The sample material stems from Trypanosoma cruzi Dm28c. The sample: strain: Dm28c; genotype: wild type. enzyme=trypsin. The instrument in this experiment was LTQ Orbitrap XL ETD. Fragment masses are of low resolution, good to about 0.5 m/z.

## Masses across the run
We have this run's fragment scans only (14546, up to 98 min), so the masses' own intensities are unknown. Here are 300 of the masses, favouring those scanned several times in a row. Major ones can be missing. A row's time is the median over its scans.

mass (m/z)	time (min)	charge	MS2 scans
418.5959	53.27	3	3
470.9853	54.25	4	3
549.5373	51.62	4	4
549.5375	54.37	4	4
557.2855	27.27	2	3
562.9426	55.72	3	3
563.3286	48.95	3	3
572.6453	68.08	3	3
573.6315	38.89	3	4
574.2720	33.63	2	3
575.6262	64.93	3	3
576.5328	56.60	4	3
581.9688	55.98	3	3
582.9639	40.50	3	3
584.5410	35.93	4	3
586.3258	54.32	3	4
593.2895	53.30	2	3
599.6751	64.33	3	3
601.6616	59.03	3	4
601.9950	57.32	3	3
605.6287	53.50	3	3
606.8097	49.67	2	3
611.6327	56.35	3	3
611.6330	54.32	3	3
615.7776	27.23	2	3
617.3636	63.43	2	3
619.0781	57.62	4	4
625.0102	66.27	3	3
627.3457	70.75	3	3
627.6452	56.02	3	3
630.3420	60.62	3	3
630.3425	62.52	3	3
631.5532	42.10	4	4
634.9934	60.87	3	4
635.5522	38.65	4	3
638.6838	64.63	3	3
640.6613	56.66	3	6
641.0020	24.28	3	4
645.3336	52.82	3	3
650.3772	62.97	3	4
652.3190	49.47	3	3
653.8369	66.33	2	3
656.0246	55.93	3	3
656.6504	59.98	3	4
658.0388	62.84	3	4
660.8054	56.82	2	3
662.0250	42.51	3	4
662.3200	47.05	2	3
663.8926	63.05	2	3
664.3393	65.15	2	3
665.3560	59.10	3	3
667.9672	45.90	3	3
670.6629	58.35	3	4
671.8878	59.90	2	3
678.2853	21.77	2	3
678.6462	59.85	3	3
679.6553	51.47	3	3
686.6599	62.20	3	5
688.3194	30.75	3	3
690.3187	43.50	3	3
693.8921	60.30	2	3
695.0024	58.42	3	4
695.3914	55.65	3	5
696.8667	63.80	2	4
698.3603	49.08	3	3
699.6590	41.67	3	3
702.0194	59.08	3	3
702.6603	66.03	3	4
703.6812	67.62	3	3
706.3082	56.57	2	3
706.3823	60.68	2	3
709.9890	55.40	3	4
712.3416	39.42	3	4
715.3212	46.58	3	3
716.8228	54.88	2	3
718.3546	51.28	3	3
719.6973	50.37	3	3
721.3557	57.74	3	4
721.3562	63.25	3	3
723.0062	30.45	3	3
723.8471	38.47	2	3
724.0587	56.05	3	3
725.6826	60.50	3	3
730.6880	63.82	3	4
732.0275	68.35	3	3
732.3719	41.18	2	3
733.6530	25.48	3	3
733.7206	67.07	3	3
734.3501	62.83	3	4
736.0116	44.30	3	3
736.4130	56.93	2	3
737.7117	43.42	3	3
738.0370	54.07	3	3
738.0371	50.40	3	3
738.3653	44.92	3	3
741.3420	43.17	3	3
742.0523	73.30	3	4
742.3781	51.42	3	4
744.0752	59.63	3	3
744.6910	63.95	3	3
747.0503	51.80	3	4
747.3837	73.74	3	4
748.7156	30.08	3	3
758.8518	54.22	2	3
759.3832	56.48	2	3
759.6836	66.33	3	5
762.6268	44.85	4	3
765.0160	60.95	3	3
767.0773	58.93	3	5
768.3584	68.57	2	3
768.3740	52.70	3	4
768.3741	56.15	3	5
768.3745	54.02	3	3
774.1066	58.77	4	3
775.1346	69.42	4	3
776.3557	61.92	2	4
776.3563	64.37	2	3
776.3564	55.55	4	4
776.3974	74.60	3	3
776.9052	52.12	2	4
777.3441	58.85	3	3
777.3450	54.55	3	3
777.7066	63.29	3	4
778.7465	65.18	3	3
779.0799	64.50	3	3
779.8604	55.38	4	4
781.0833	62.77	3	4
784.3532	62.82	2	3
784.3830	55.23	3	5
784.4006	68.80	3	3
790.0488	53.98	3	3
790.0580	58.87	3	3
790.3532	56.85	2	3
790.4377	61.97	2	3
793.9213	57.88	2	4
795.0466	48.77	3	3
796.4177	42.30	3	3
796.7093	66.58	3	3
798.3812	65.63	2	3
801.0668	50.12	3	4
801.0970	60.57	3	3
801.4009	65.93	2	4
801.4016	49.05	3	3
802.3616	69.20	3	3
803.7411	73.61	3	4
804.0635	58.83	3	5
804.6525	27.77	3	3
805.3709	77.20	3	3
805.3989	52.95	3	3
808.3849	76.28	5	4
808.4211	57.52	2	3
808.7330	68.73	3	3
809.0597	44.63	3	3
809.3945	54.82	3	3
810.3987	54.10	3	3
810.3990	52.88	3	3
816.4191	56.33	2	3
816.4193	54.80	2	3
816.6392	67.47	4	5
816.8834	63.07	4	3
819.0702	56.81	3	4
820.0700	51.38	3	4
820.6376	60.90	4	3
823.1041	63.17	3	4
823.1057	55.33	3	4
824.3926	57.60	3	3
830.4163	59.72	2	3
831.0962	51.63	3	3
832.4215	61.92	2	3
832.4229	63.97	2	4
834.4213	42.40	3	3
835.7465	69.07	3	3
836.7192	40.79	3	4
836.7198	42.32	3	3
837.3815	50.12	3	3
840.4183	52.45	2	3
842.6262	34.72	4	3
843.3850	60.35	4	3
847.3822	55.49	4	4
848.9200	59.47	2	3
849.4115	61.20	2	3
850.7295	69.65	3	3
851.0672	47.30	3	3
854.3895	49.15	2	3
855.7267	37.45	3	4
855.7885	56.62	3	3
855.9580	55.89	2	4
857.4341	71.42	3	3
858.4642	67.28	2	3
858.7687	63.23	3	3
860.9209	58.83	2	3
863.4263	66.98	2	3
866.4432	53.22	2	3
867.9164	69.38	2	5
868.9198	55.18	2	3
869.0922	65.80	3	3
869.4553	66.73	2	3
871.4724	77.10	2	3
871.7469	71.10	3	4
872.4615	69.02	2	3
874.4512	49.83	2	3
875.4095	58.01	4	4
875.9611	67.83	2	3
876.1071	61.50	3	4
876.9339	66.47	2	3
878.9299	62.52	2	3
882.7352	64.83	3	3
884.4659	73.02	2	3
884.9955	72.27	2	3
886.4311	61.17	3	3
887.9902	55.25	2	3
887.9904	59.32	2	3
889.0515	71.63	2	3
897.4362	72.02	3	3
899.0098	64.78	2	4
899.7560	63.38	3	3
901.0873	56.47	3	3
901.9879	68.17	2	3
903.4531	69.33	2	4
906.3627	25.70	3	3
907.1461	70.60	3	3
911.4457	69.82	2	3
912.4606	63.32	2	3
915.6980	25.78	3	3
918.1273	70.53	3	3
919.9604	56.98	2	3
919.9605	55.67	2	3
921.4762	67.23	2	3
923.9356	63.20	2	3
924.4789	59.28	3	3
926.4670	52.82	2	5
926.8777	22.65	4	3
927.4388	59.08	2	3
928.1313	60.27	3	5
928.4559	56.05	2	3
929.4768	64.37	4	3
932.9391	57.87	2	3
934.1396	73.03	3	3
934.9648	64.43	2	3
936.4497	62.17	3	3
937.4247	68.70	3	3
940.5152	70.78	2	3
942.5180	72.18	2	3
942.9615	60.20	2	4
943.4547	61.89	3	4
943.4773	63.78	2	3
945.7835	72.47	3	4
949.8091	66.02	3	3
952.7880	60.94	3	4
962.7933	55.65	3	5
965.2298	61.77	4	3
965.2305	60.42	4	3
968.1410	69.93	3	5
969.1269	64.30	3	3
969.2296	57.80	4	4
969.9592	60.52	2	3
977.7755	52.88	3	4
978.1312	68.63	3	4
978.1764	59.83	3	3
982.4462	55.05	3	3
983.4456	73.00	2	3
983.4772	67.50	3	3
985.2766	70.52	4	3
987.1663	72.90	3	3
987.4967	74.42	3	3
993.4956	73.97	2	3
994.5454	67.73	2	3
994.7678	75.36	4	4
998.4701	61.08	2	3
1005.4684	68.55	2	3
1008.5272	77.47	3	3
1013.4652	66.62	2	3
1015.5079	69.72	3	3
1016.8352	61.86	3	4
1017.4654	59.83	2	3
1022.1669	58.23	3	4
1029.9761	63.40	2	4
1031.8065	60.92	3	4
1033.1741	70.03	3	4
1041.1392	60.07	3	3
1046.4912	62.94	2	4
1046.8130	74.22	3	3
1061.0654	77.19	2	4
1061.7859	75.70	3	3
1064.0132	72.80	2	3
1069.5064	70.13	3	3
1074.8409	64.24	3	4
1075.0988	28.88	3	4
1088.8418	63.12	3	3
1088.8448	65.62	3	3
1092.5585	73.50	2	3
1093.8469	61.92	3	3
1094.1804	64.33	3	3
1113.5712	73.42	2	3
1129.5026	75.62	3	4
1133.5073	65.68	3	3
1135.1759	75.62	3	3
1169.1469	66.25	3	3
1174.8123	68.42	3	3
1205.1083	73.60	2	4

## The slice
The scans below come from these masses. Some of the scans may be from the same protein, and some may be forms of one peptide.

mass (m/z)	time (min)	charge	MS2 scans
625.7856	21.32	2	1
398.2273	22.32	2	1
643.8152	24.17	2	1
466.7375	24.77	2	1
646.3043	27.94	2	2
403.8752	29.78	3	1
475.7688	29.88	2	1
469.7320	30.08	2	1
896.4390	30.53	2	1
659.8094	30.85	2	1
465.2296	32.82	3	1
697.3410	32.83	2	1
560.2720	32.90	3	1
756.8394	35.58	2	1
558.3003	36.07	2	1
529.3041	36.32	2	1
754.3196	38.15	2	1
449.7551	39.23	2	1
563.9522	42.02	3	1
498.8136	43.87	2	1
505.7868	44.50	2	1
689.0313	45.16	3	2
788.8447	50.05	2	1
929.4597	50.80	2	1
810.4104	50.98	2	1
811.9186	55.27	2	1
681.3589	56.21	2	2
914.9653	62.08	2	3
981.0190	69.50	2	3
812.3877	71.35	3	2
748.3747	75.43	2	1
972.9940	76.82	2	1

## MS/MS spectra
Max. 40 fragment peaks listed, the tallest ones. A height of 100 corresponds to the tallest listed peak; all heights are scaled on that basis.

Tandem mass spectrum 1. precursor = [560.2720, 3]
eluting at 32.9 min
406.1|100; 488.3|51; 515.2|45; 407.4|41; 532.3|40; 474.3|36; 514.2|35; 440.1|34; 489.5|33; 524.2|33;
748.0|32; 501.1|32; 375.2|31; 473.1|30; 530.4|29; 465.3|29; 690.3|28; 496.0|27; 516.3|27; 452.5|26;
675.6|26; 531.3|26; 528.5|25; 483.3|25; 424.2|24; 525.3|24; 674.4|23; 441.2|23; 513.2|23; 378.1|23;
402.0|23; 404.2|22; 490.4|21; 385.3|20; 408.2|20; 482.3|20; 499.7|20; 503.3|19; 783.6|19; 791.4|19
Peaks accounted for: 375.2 -> y3, 488.3 -> y4, 674.4 -> y6, 748.0 -> y12 2+, 783.6 -> y13 2+, 503.3 -> b8 2+
Best hit: IAERQDEYDALEAR [toss-up, 45%]; else something else [toss-up, 55%]
Source protein: ATP-dependent Clp protease subunit (TCDM_09350, V5AQ73), if the peptide is right

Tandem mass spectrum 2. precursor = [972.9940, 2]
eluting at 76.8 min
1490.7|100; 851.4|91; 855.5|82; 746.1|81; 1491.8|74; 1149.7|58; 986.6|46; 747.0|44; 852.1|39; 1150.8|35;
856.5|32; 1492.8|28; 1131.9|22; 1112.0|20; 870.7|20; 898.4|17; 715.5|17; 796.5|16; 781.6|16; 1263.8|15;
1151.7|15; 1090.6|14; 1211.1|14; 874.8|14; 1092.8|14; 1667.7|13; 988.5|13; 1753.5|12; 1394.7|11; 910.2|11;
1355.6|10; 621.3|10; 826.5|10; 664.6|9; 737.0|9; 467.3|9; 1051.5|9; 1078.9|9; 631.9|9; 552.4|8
Peaks accounted for: 855.5 -> y9, 986.6 -> y10, 1149.7 -> y11, 631.9 -> y12 2+, 1490.7 -> y14, 746.1 -> y14 2+, 851.4 -> y16 2+, 552.4 -> b5, 796.5 -> b7, 1090.6 -> b9, 737.0 -> y14-H2O 2+, 1355.6 -> b12-H2O, 856.5 -> y9 iso1, 1150.8 -> y11 iso1, 1491.8 -> y14 iso1
Best hit: DEPLPMLYMPDALGGVVK [very likely, 90%]
Source protein: dTDP-glucose 4,6-dehydratase (TCDM_01461, V5BU59)

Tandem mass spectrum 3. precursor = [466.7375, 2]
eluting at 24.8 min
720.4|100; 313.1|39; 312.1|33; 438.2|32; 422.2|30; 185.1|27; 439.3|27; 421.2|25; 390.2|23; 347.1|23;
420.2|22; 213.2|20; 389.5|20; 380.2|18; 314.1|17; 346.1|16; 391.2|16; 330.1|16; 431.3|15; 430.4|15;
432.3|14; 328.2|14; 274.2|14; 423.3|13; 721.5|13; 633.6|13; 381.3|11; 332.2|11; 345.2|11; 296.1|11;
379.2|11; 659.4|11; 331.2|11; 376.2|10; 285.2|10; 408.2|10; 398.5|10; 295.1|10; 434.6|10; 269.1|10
Peaks accounted for: 274.2 -> y2, 720.4 -> y6, 213.2 -> b2, 328.2 -> b3, 659.4 -> b6, 721.5 -> y6 iso1
Best hit: IVDTDDVR [very likely, 90%]
Source protein: Phosphoenolpyruvate carboxykinase (ATP), glycosomal (PEPCK, P51058)

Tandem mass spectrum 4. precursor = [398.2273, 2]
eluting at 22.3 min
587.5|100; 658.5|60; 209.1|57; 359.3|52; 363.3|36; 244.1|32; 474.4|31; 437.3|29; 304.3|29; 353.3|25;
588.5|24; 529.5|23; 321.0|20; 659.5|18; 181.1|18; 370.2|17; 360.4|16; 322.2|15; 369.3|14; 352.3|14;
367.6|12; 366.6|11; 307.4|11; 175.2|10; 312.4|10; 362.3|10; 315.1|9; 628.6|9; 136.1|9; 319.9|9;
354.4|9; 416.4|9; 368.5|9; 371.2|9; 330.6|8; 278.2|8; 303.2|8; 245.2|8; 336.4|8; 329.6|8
Peaks accounted for: 175.2 -> y1, 359.3 -> y3, 474.4 -> y4, 587.5 -> y5, 658.5 -> y6, 209.1 -> b2, 437.3 -> b4, 304.3 -> b3-H2O, 181.1 -> a2, 360.4 -> y3 iso1, 588.5 -> y5 iso1, 659.5 -> y6 iso1
Best hit: HALDLAR [near certain, 99%]
Source protein: dTDP-glucose 4,6-dehydratase (TCDM_01461, V5BU59)

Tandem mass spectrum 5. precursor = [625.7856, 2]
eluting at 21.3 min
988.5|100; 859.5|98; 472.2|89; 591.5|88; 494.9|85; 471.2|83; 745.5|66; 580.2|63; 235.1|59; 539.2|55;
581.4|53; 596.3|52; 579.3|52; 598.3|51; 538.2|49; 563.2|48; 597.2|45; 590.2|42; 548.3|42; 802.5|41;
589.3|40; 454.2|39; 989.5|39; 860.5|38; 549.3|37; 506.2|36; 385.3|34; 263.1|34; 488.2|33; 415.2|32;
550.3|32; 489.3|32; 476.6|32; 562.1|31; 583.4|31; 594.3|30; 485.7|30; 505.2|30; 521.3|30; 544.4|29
Peaks accounted for: 745.5 -> y6, 802.5 -> y7, 859.5 -> y8, 988.5 -> y9, 494.9 -> y9 2+, 544.4 -> y10 2+, 263.1 -> b2, 506.2 -> b5, 235.1 -> a2, 860.5 -> y8 iso1, 989.5 -> y9 iso1
Best hit: YVEGGPTNEER [near certain, 99%]
Source protein: Generic methyltransferase (TCDM_04267, V5BR85)

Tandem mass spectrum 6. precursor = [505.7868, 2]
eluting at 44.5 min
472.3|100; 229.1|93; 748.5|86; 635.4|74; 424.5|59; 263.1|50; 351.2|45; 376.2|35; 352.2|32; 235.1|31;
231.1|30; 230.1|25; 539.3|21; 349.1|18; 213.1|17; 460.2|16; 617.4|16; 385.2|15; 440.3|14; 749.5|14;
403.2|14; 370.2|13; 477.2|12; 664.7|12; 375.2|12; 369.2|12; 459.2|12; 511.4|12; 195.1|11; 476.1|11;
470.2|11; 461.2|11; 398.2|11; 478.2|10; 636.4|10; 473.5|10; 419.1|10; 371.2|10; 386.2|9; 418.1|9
Peaks accounted for: 375.2 -> y3, 472.3 -> y4, 635.4 -> y5, 748.5 -> y6, 263.1 -> b2, 376.2 -> b3, 539.3 -> b4, 617.4 -> y5-H2O, 235.1 -> a2, 473.5 -> y4 iso1, 749.5 -> y6 iso1
Best hit: VYLYPSRI [near certain, 99%]
Source protein: Ribosomal protein L35A, putative (Tc00.1047053506559.470, Q4E581)

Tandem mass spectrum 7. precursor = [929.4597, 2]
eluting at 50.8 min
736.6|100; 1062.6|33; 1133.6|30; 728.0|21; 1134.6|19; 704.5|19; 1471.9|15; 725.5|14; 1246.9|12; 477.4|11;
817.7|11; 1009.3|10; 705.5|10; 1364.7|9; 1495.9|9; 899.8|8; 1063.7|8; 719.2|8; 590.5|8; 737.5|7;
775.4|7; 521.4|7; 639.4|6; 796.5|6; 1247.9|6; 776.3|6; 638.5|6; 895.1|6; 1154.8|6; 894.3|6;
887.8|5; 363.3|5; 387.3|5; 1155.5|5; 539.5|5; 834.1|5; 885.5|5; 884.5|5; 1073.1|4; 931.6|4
Peaks accounted for: 363.3 -> y3, 477.4 -> y4, 590.5 -> y5, 704.5 -> y6, 817.7 -> y7, 931.6 -> y8, 1062.6 -> y9, 1133.6 -> y10, 1246.9 -> y11, 1471.9 -> y13, 736.6 -> y13 2+, 387.3 -> b4, 725.5 -> b7, 796.5 -> b8, 1154.8 -> b11, 1495.9 -> b14, 1364.7 -> b13-NH3, 705.5 -> y6 iso1, 1063.7 -> y9 iso1, 1134.6 -> y10 iso1, 1247.9 -> y11 iso1
Best hit: GEAEPQLAMNLNINSTR [near certain, 99%]
Source protein: dTDP-glucose 4,6-dehydratase (TCDM_01461, V5BU59)

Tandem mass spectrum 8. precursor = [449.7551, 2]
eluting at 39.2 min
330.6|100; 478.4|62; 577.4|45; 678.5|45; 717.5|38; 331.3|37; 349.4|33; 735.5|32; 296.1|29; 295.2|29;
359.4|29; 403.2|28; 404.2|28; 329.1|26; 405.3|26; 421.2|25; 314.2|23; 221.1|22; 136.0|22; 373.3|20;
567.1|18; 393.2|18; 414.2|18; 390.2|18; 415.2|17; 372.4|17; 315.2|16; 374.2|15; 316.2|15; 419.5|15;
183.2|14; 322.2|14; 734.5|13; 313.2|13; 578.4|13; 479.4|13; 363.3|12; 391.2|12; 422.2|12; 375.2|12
Peaks accounted for: 331.3 -> y3, 478.4 -> y4, 577.4 -> y5, 678.5 -> y6, 735.5 -> y7, 221.1 -> b2, 322.2 -> b3, 421.2 -> b4, 403.2 -> b4-H2O, 734.5 -> b7-H2O, 479.4 -> y4 iso1, 578.4 -> y5 iso1
Best hit: YGTVFLAK [near certain, 99%]
Source protein: Squalene monooxygenase (TCDM_04105, V5BRL1)

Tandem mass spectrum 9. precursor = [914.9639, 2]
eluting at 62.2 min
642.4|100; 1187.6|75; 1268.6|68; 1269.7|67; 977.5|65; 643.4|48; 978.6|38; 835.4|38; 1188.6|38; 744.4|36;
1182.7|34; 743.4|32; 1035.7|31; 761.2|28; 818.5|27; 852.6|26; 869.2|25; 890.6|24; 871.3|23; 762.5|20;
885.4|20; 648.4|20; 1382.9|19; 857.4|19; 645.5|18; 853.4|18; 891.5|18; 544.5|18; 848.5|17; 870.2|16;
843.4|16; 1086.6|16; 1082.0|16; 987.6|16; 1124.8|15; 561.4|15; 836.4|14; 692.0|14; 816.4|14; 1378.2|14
Peaks accounted for: 642.4 -> y5, 743.4 -> y6, 890.6 -> y7, 977.5 -> y8, 1268.6 -> y11, 561.4 -> b5, 648.4 -> b6, 1086.6 -> b10, 1187.6 -> b11, 835.4 -> b8-NH3, 643.4 -> y5 iso1, 836.4 -> b8-NH3 iso1, 978.6 -> y8 iso1, 1188.6 -> b11 iso1, 1269.7 -> y11 iso1
Best hit: AVYNISGFSFTPEQLR [very likely, 90%]
Source protein: dTDP-glucose 4,6-dehydratase (TCDM_01461, V5BU59)

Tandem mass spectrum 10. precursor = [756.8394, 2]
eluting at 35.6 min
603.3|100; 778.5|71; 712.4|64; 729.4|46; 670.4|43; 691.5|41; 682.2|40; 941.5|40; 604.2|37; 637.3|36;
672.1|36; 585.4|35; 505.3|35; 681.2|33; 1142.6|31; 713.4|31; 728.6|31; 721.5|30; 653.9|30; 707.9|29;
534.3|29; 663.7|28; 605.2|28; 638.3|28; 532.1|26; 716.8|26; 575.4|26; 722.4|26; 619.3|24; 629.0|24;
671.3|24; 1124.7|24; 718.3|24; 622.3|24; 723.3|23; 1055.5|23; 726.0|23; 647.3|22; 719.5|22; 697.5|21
Peaks accounted for: 505.3 -> y4, 691.5 -> y5, 778.5 -> y6, 941.5 -> y7, 1055.5 -> y8, 1142.6 -> y9, 672.1 -> y11 2+, 718.3 -> b7-NH3
Best hit: VAEASNYSWDTNR [near certain, 99%]
Source protein: Generic methyltransferase (TCDM_04267, V5BR85)

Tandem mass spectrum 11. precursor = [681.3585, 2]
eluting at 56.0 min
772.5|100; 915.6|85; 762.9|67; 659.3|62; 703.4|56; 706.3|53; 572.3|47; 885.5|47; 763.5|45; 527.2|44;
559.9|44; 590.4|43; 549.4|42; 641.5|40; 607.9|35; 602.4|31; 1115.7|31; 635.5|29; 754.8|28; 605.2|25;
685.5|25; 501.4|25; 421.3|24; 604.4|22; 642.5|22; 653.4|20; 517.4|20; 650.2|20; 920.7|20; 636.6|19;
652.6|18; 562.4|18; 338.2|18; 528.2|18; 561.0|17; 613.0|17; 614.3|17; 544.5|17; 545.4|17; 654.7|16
Peaks accounted for: 338.2 -> y2, 501.4 -> y3, 602.4 -> y4, 659.3 -> y5, 772.5 -> y6, 885.5 -> y7, 1115.7 -> y9, 590.4 -> b5, 703.4 -> b6, 572.3 -> b5-H2O, 685.5 -> b6-H2O, 562.4 -> a5
Best hit: VFTELIGTYYR [near certain, 99%]
Source protein: dTDP-glucose 4,6-dehydratase (TCDM_01461, V5BU59)

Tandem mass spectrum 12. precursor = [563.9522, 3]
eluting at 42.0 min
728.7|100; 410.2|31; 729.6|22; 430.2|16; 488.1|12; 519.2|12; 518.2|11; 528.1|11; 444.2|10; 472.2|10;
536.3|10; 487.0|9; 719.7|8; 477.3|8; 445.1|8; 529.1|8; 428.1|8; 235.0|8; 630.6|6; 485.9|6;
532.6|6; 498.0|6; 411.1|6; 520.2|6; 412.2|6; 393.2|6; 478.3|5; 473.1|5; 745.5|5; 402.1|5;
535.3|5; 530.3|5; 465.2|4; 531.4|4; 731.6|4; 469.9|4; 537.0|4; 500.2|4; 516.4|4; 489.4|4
Peaks accounted for: 472.2 -> y4, 630.6 -> y11 2+, 728.7 -> y13 2+, 235.0 -> b2, 536.3 -> b10 2+
Best hit: SM(ox)PVAHYPATFPSIR [very likely, 90%]
Source protein: Squalene monooxygenase (TCDM_04105, V5BRL1)

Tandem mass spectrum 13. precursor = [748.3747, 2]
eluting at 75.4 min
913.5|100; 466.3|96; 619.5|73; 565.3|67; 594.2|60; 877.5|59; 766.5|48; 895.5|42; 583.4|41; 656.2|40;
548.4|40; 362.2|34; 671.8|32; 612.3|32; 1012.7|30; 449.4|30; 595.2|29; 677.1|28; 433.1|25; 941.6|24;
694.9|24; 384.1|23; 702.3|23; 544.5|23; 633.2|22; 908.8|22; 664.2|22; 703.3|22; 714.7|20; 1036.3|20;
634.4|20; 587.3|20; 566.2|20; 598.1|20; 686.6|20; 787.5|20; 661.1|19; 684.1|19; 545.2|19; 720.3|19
Peaks accounted for: 362.2 -> y4, 449.4 -> y5, 619.5 -> y7, 766.5 -> y8, 913.5 -> y9, 1012.7 -> y10, 583.4 -> b6, 877.5 -> b8, 544.5 -> y6-H2O, 684.1 -> y14-H2O 2+, 466.3 -> b5-H2O, 565.3 -> b6-H2O, 566.2 -> b6-H2O iso1
Best hit: (pyro)-QGDVTVFFGLSGTGK [near certain, 99%]
Source protein: Phosphoenolpyruvate carboxykinase (ATP), glycosomal (PEPCK, P51058)

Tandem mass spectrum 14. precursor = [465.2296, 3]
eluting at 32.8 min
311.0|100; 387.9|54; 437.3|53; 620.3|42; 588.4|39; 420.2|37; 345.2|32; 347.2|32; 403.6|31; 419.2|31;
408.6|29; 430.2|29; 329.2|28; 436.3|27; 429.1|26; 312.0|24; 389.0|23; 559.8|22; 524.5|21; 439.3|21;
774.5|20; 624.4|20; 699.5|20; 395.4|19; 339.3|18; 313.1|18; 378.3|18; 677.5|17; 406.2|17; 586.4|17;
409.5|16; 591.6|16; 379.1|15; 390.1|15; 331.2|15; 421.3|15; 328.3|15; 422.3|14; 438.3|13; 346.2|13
Peaks accounted for: 347.2 -> y3, 588.4 -> y5, 774.5 -> y7, 387.9 -> y7 2+, 620.3 -> b5, 311.0 -> b5 2+, 677.5 -> b6, 339.3 -> b6 2+, 403.6 -> b7 2+, 524.5 -> b9 2+, 559.8 -> b10 2+, 624.4 -> b11 2+, 439.3 -> b4-H2O
Best hit: HATFYGEQLAEK [near certain, 99%]
Source protein: Phosphoenolpyruvate carboxykinase (ATP), glycosomal (PEPCK, P51058)

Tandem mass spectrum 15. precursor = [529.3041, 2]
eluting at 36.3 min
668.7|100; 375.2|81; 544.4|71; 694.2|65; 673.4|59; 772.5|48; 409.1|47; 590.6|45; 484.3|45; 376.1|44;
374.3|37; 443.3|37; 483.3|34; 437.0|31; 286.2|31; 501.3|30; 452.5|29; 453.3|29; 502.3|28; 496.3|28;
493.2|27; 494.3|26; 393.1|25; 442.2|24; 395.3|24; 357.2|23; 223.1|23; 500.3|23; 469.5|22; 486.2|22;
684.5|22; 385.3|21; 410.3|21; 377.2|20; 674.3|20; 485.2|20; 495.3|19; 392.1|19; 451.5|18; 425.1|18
Peaks accounted for: 374.3 -> y3, 544.4 -> y5, 673.4 -> y6, 772.5 -> y7, 443.3 -> y8 2+, 286.2 -> b3, 385.3 -> b4, 684.5 -> b7, 496.3 -> b5-H2O, 357.2 -> y3-NH3 or a4, 674.3 -> y6 iso1
Best hit: TAIVEGLAQR [near certain, 99%]
Source protein: ATP-dependent Clp protease subunit (TCDM_09350, V5AQ73)

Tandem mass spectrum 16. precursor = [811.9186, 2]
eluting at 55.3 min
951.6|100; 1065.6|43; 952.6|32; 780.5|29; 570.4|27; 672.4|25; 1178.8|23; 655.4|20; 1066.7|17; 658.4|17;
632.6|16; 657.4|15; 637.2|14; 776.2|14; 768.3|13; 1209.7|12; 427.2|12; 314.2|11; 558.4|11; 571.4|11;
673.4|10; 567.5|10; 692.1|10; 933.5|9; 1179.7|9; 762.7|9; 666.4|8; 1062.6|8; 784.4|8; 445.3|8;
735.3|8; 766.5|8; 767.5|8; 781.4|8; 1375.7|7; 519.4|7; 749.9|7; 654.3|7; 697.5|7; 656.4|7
Peaks accounted for: 567.5 -> y5, 666.4 -> y6, 951.6 -> y9, 1065.6 -> y10, 1178.8 -> y11, 445.3 -> b4, 558.4 -> b5, 672.4 -> b6, 1375.7 -> b13, 933.5 -> y9-H2O, 314.2 -> b3-H2O, 654.3 -> b6-H2O, 655.4 -> b6-NH3, 656.4 -> b6-NH3 iso1, 673.4 -> b6 iso1, 952.6 -> y9 iso1, 1066.7 -> y10 iso1, 1179.7 -> y11 iso1
Best hit: DDTILNPSTVYGVTK [near certain, 99%]
Source protein: dTDP-glucose 4,6-dehydratase (TCDM_01461, V5BU59)

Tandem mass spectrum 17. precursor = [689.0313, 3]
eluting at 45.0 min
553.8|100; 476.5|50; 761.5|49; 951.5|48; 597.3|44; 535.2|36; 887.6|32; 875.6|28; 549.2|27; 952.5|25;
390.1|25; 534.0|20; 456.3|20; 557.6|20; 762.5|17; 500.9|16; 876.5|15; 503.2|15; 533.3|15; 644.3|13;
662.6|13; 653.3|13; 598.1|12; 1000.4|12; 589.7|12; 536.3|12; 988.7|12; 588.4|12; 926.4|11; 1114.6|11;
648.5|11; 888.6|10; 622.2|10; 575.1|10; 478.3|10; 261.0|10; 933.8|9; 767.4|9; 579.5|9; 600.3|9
Against scan 16, this peptide measures about 442.25 Da heavier. Recurring here: that scan's y9. Moved by the same mass: that scan's b4 to 887.6 (b8 here), b5 to 1000.4 (b9 here), b6 to 1114.6 (b10 here).
Peaks accounted for: 767.4 -> y7, 951.5 -> y9, 476.5 -> y9 2+, 533.3 -> y10 2+, 589.7 -> y11 2+, 926.4 -> y17 2+, 887.6 -> b8, 1000.4 -> b9, 500.9 -> b9 2+, 1114.6 -> b10, 597.3 -> b11-H2O 2+, 888.6 -> b8 iso1, 952.5 -> y9 iso1
Best hit: VNTKDDTILNPSTVYGVTK [very likely, 90%]
Source protein: dTDP-glucose 4,6-dehydratase (TCDM_01461, V5BU59)

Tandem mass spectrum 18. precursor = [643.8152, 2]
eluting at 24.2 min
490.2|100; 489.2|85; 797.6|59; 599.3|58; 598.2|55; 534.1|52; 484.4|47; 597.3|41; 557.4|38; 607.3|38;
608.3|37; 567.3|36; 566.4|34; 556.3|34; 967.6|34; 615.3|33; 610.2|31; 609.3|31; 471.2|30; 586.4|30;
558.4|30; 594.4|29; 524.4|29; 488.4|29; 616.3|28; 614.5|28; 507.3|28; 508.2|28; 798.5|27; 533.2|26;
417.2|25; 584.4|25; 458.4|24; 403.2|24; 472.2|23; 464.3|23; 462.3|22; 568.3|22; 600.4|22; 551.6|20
Peaks accounted for: 417.2 -> y3, 488.4 -> y4, 797.6 -> y7, 967.6 -> y9, 484.4 -> y9 2+, 534.1 -> y10 2+, 490.2 -> b5, 607.3 -> y5-H2O, 462.3 -> a5, 798.5 -> y7 iso1
Best hit: GYVGLGDHANQR [near certain, 99%]
Source protein: Squalene monooxygenase (TCDM_04105, V5BRL1)

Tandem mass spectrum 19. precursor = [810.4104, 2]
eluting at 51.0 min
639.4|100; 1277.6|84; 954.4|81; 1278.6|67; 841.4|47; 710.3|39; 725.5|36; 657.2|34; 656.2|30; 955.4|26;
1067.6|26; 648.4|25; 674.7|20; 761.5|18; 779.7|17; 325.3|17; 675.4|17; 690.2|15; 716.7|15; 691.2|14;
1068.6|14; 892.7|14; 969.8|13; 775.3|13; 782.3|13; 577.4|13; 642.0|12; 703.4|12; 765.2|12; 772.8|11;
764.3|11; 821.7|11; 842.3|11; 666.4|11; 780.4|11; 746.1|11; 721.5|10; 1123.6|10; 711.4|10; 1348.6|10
Peaks accounted for: 710.3 -> y7, 841.4 -> y8, 954.4 -> y9, 1067.6 -> y10, 1277.6 -> y12, 639.4 -> y12 2+, 1348.6 -> y13, 725.5 -> y14 2+, 666.4 -> b7, 779.7 -> b8, 325.3 -> b4-H2O, 648.4 -> b7-H2O, 711.4 -> y7 iso1, 842.3 -> y8 iso1, 955.4 -> y9 iso1, 1068.6 -> y10 iso1, 1278.6 -> y12 iso1
Best hit: VATAPLIIMC(cam)DGGSSK [very likely, 90%]
Source protein: Squalene monooxygenase (TCDM_04105, V5BRL1)

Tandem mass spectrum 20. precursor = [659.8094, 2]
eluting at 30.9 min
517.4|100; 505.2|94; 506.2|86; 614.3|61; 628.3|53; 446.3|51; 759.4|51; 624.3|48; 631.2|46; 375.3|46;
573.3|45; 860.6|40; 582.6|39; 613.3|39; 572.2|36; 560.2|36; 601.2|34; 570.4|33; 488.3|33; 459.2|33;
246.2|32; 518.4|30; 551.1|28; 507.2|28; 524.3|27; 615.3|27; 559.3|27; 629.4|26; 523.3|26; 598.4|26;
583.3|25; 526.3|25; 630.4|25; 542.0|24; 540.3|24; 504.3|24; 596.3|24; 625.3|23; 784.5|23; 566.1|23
Peaks accounted for: 246.2 -> y2, 375.3 -> y3, 446.3 -> y4, 517.4 -> y5, 759.4 -> y7, 860.6 -> y8, 624.3 -> y11 2+, 459.2 -> b4, 560.2 -> b5, 784.5 -> b7-H2O, 518.4 -> y5 iso1
Best hit: AEEETLEAAEAR [near certain, 99%]
Source protein: Alkylglycerone-phosphate synthase (TCDM_06263, V5BCB2)

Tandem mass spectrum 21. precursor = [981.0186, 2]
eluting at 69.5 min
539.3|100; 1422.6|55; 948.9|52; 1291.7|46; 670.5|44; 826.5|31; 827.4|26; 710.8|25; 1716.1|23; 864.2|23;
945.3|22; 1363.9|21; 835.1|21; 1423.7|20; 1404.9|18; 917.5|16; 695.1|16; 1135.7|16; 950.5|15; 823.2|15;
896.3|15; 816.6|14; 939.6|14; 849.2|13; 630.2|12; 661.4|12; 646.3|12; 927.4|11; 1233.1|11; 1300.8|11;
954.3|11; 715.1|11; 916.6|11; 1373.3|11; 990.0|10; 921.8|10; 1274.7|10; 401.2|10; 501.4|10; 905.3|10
Peaks accounted for: 539.3 -> y5, 670.5 -> y6, 826.5 -> y8, 917.5 -> b8, 1135.7 -> b10, 1291.7 -> b12, 1422.6 -> b13, 1716.1 -> b16, 1274.7 -> b12-NH3, 1404.9 -> b13-H2O, 1423.7 -> b13 iso1
Best hit: NVIFLTNDAFGVMPPVAR [very likely, 90%]
Source protein: Phosphoenolpyruvate carboxykinase (ATP), glycosomal (PEPCK, P51058)

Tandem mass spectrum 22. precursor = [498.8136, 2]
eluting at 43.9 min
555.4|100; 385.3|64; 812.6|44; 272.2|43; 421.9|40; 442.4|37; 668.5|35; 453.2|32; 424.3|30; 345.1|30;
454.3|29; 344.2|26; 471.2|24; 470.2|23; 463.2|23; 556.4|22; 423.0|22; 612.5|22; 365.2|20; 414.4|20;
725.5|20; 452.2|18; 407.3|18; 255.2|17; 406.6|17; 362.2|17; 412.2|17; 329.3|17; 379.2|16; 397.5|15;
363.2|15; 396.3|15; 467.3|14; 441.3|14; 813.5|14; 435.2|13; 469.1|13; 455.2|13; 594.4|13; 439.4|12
Peaks accounted for: 272.2 -> y2, 385.3 -> y3, 555.4 -> y5, 668.5 -> y6, 812.6 -> y8, 329.3 -> b4, 612.5 -> b7, 725.5 -> b8, 255.2 -> y2-NH3, 467.3 -> y4-NH3, 424.3 -> b5-H2O, 594.4 -> b7-H2O, 442.4 -> b5 or y9 2+, 556.4 -> y5 iso1, 813.5 -> y8 iso1
Best hit: LAGSLAVIPR [near certain, 99%]
Source protein: Squalene monooxygenase (TCDM_04105, V5BRL1)

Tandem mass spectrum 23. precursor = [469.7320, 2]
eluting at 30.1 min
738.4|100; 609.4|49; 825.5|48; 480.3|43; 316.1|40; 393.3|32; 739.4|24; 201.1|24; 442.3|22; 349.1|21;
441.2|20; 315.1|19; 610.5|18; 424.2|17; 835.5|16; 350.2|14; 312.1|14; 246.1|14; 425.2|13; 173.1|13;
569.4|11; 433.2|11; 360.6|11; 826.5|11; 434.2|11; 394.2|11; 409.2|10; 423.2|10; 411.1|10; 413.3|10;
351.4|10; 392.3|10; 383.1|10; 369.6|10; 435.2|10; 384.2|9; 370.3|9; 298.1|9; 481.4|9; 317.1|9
Peaks accounted for: 246.1 -> y2, 393.3 -> y3, 480.3 -> y4, 609.4 -> y5, 738.4 -> y6, 825.5 -> y7, 413.3 -> y7 2+, 201.1 -> b2, 441.2 -> b4-H2O, 173.1 -> a2, 394.2 -> y3 iso1, 481.4 -> y4 iso1, 610.5 -> y5 iso1, 739.4 -> y6 iso1, 826.5 -> y7 iso1
Best hit: LSEESFAR [near certain, 99%]
Source protein: Phosphoenolpyruvate carboxykinase (ATP), glycosomal (PEPCK, P51058)

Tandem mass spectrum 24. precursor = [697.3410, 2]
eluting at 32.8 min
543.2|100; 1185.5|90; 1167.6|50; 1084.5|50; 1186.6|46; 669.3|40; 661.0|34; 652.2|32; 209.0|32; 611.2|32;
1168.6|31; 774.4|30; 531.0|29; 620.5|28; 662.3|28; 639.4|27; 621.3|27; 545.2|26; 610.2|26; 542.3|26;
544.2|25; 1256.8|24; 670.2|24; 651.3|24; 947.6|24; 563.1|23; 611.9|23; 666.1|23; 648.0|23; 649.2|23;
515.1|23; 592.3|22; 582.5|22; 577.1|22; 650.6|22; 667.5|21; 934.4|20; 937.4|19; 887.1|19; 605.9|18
Peaks accounted for: 774.4 -> y7, 937.4 -> y8, 1084.5 -> y9, 543.2 -> y9 2+, 1185.5 -> y10, 1256.8 -> y11, 209.0 -> b2, 620.5 -> b5, 934.4 -> b8, 592.3 -> a5, 1186.6 -> y10 iso1
Best hit: HATFYGEQLAEK [near certain, 99%]
Source protein: Phosphoenolpyruvate carboxykinase (ATP), glycosomal (PEPCK, P51058)

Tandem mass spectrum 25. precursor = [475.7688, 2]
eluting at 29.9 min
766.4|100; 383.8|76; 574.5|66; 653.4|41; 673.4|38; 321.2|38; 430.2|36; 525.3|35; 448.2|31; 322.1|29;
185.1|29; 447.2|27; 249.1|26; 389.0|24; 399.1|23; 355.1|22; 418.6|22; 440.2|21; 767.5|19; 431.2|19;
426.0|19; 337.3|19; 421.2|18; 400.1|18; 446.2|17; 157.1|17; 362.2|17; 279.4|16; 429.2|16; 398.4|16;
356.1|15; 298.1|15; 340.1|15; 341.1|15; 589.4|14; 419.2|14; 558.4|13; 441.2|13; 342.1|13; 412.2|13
Peaks accounted for: 362.2 -> y3, 525.3 -> y4, 653.4 -> y5, 766.4 -> y6, 383.8 -> y6 2+, 185.1 -> b2, 298.1 -> b3, 589.4 -> b5, 157.1 -> a2, 767.5 -> y6 iso1
Best hit: AILQYSQK [near certain, 98%]
Source protein: Squalene monooxygenase (TCDM_04105, V5BRL1)

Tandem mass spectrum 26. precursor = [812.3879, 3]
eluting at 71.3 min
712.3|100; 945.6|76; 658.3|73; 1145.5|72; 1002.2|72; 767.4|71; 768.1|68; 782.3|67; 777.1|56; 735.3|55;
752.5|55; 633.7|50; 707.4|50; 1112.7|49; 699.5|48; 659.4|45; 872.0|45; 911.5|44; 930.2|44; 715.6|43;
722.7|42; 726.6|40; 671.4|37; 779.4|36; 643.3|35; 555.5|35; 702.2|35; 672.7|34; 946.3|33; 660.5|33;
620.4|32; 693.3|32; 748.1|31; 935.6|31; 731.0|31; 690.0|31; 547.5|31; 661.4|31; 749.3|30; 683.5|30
Peaks accounted for: no assignments
Best hit: no peptide assigned

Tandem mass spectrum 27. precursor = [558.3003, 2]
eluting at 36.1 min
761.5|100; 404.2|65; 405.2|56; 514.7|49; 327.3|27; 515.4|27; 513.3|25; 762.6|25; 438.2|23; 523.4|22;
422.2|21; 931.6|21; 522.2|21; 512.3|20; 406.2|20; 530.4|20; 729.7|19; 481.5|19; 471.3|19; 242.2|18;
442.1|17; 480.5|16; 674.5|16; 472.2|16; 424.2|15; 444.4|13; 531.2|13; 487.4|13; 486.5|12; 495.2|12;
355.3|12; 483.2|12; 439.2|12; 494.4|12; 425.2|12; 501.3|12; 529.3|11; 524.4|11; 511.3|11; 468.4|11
Peaks accounted for: 674.5 -> y6, 761.5 -> y7, 931.6 -> y9, 514.7 -> y10 2+, 242.2 -> b3, 355.3 -> b4, 424.2 -> b5-H2O, 523.4 -> b6-H2O, 327.3 -> a4, 513.3 -> a6, 762.6 -> y7 iso1
Best hit: SPGISVEEAVK [near certain, 99%]
Source protein: Alkylglycerone-phosphate synthase (TCDM_06263, V5BCB2)

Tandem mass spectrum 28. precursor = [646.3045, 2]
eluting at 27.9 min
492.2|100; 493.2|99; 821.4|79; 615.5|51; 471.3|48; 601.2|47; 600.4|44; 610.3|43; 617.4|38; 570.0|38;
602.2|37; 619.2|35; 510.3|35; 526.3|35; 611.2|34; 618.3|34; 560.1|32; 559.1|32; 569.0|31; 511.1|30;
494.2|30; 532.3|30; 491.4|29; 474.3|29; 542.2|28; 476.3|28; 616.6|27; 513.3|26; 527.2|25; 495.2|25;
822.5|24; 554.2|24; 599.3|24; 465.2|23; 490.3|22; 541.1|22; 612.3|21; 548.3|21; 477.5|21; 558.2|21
Peaks accounted for: 476.3 -> y4, 821.4 -> y8, 471.3 -> b5, 558.2 -> b6, 822.5 -> y8 iso1
Best hit: GGAWVSSGNEATR [long shot, 35%]; else something else [likely, 65%]
Source protein: Generic methyltransferase (TCDM_04267, V5BR85), if the peptide is right

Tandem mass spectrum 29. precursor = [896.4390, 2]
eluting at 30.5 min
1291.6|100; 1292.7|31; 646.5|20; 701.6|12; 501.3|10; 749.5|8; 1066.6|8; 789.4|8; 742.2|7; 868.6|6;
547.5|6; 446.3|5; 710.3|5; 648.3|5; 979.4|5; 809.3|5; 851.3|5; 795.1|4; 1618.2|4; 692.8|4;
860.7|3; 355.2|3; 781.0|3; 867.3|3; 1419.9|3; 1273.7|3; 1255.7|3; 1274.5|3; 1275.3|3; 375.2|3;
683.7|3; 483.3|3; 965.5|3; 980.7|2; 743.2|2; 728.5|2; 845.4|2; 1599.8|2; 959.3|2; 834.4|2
Peaks accounted for: 375.2 -> y3, 446.3 -> y4, 547.5 -> y5, 648.3 -> y6, 749.5 -> y7, 979.4 -> y9, 1066.6 -> y10, 1291.6 -> y12, 646.5 -> y12 2+, 1419.9 -> y13, 710.3 -> y13 2+, 789.4 -> y15 2+, 501.3 -> b5, 1273.7 -> y12-H2O, 701.6 -> y13-H2O 2+, 355.2 -> b4-H2O, 483.3 -> b5-H2O, 1599.8 -> b16-H2O, 1274.5 -> y12-H2O iso1, 1292.7 -> y12 iso1
Best hit: DVSAQPQSTETTTATVR [near certain, 99%]
Source protein: Squalene monooxygenase (TCDM_04105, V5BRL1)

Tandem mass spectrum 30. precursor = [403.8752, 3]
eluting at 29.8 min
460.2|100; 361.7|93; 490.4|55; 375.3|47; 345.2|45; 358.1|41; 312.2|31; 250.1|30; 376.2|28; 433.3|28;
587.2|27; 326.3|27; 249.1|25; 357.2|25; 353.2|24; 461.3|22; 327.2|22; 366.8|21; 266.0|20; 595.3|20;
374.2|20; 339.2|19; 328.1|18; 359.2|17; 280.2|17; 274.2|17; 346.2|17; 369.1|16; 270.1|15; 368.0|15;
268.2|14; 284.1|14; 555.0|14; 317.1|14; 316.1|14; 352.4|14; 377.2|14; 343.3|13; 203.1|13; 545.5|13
Peaks accounted for: 274.2 -> y2, 345.2 -> y3, 460.2 -> y4, 312.2 -> y5 2+, 490.4 -> y8 2+, 555.0 -> y9 2+, 587.2 -> b5, 433.3 -> b7 2+, 203.1 -> a2, 461.3 -> y4 iso1
Best hit: TEKDIYDAVR [near certain, 99%]
Source protein: Phosphoenolpyruvate carboxykinase (ATP), glycosomal (PEPCK, P51058)

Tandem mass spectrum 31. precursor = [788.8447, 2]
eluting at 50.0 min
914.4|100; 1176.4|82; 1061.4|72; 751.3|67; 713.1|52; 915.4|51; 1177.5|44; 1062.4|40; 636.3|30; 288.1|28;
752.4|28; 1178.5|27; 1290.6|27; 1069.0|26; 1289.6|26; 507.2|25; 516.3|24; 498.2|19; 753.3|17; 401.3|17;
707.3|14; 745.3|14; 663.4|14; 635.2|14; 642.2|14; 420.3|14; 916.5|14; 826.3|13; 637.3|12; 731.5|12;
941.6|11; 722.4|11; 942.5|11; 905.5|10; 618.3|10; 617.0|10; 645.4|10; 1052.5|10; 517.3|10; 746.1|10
Peaks accounted for: 420.3 -> y3, 507.2 -> y4, 636.3 -> y5, 751.3 -> y6, 914.4 -> y7, 1061.4 -> y8, 1176.4 -> y9, 1289.6 -> y10, 288.1 -> b3, 401.3 -> b4, 516.3 -> b5, 663.4 -> b6, 826.3 -> b7, 618.3 -> y5-H2O, 498.2 -> b5-H2O, 1052.5 -> b9-H2O, 645.4 -> y10 2+ or b6-H2O, 517.3 -> b5 iso1, 637.3 -> y5 iso1, 752.4 -> y6 iso1, 915.4 -> y7 iso1, 1062.4 -> y8 iso1, 1177.5 -> y9 iso1
Best hit: TGEIDFYDESIC(cam)K [near certain, 99%]
Source protein: Phosphoenolpyruvate carboxykinase (ATP), glycosomal (PEPCK, P51058)

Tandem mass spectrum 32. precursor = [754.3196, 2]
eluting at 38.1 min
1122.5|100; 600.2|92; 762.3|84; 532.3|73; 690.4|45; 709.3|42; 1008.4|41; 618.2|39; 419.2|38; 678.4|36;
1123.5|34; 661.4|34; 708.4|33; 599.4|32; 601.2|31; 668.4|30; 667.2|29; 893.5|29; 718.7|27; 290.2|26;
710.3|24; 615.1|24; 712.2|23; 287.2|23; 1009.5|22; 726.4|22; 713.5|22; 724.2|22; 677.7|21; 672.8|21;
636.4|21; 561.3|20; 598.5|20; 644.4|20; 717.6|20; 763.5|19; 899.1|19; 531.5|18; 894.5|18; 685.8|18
Peaks accounted for: 290.2 -> y2, 419.2 -> y3, 532.3 -> y4, 661.4 -> y5, 762.3 -> y6, 893.5 -> y7, 1008.4 -> y8, 1122.5 -> y9, 287.2 -> b3, 644.4 -> y5-NH3, 763.5 -> y6 iso1, 894.5 -> y7 iso1, 1009.5 -> y8 iso1, 1123.5 -> y9 iso1
Best hit: GNDVNDMTEIEDR [near certain, 99%]
Source protein: Squalene monooxygenase (TCDM_04105, V5BRL1)

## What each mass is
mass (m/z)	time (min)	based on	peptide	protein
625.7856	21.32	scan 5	YVEGGPTNEER	Generic methyltransferase (V5BR85)
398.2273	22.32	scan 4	HALDLAR	dTDP-glucose 4,6-dehydratase (V5BU59)
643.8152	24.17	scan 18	GYVGLGDHANQR	Squalene monooxygenase (V5BRL1)
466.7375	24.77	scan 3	IVDTDDVR	PEPCK
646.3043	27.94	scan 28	GGAWVSSGNEATR (only a guess)	Generic methyltransferase (V5BR85), if the peptide is right
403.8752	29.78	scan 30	TEKDIYDAVR	PEPCK
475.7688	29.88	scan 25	AILQYSQK	Squalene monooxygenase (V5BRL1)
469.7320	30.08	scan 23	LSEESFAR	PEPCK
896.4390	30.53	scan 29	DVSAQPQSTETTTATVR	Squalene monooxygenase (V5BRL1)
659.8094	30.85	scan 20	AEEETLEAAEAR	Alkylglycerone-phosphate synthase (V5BCB2)
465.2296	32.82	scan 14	HATFYGEQLAEK	PEPCK
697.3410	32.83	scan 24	HATFYGEQLAEK	PEPCK
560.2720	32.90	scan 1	IAERQDEYDALEAR (only a guess)	ATP-dependent Clp protease subunit (V5AQ73), if the peptide is right
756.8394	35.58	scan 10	VAEASNYSWDTNR	Generic methyltransferase (V5BR85)
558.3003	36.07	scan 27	SPGISVEEAVK	Alkylglycerone-phosphate synthase (V5BCB2)
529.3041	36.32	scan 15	TAIVEGLAQR	ATP-dependent Clp protease subunit (V5AQ73)
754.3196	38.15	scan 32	GNDVNDMTEIEDR	Squalene monooxygenase (V5BRL1)
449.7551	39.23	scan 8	YGTVFLAK	Squalene monooxygenase (V5BRL1)
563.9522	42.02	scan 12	SM(ox)PVAHYPATFPSIR	Squalene monooxygenase (V5BRL1)
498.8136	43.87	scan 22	LAGSLAVIPR	Squalene monooxygenase (V5BRL1)
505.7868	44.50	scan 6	VYLYPSRI	Ribosomal protein L35A, putative (Q4E581)
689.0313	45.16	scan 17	VNTKDDTILNPSTVYGVTK	dTDP-glucose 4,6-dehydratase (V5BU59)
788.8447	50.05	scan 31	TGEIDFYDESIC(cam)K	PEPCK
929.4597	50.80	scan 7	GEAEPQLAMNLNINSTR	dTDP-glucose 4,6-dehydratase (V5BU59)
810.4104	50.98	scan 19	VATAPLIIMC(cam)DGGSSK	Squalene monooxygenase (V5BRL1)
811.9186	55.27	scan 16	DDTILNPSTVYGVTK	dTDP-glucose 4,6-dehydratase (V5BU59)
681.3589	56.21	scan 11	VFTELIGTYYR	dTDP-glucose 4,6-dehydratase (V5BU59)
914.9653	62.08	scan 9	AVYNISGFSFTPEQLR	dTDP-glucose 4,6-dehydratase (V5BU59)
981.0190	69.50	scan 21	NVIFLTNDAFGVMPPVAR	PEPCK
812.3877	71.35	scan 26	not assigned	-
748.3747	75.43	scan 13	(pyro)-QGDVTVFFGLSGTGK	PEPCK
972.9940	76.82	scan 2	DEPLPMLYMPDALGGVVK	dTDP-glucose 4,6-dehydratase (V5BU59)

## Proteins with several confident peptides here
- Scans 2, 4, 7, 9, 11, 16 and 17: 7 peptides of dTDP-glucose 4,6-dehydratase (TCDM_01461, V5BU59). These scans cover residues 96-119, 141-170, 220-237 and 249-264 of its 332 residues.
- Scans 3, 13, 14, 21, 23, 24, 30 and 31: 7 peptides of Phosphoenolpyruvate carboxykinase (ATP), glycosomal (PEPCK, P51058). These scans cover residues 50-57, 69-76, 213-227, 269-278, 292-304, 329-346 and 391-402 of its 472 residues.
- Scans 5 and 10: 2 peptides of Generic methyltransferase (TCDM_04267, V5BR85). These scans cover residues 486-496 and 608-620 of its 752 residues. Scan 28 may belong here too.
- Scans 8, 12, 18, 19, 22, 25, 29 and 32: 8 peptides of Squalene monooxygenase (TCDM_04105, V5BRL1). These scans cover residues 191-207, 209-224, 257-264, 327-353, 371-380, 383-395 and 399-406 of its 572 residues.
- Scans 20 and 27: 2 peptides of Alkylglycerone-phosphate synthase (TCDM_06263, V5BCB2). These scans cover residues 65-75 and 582-593 of its 613 residues.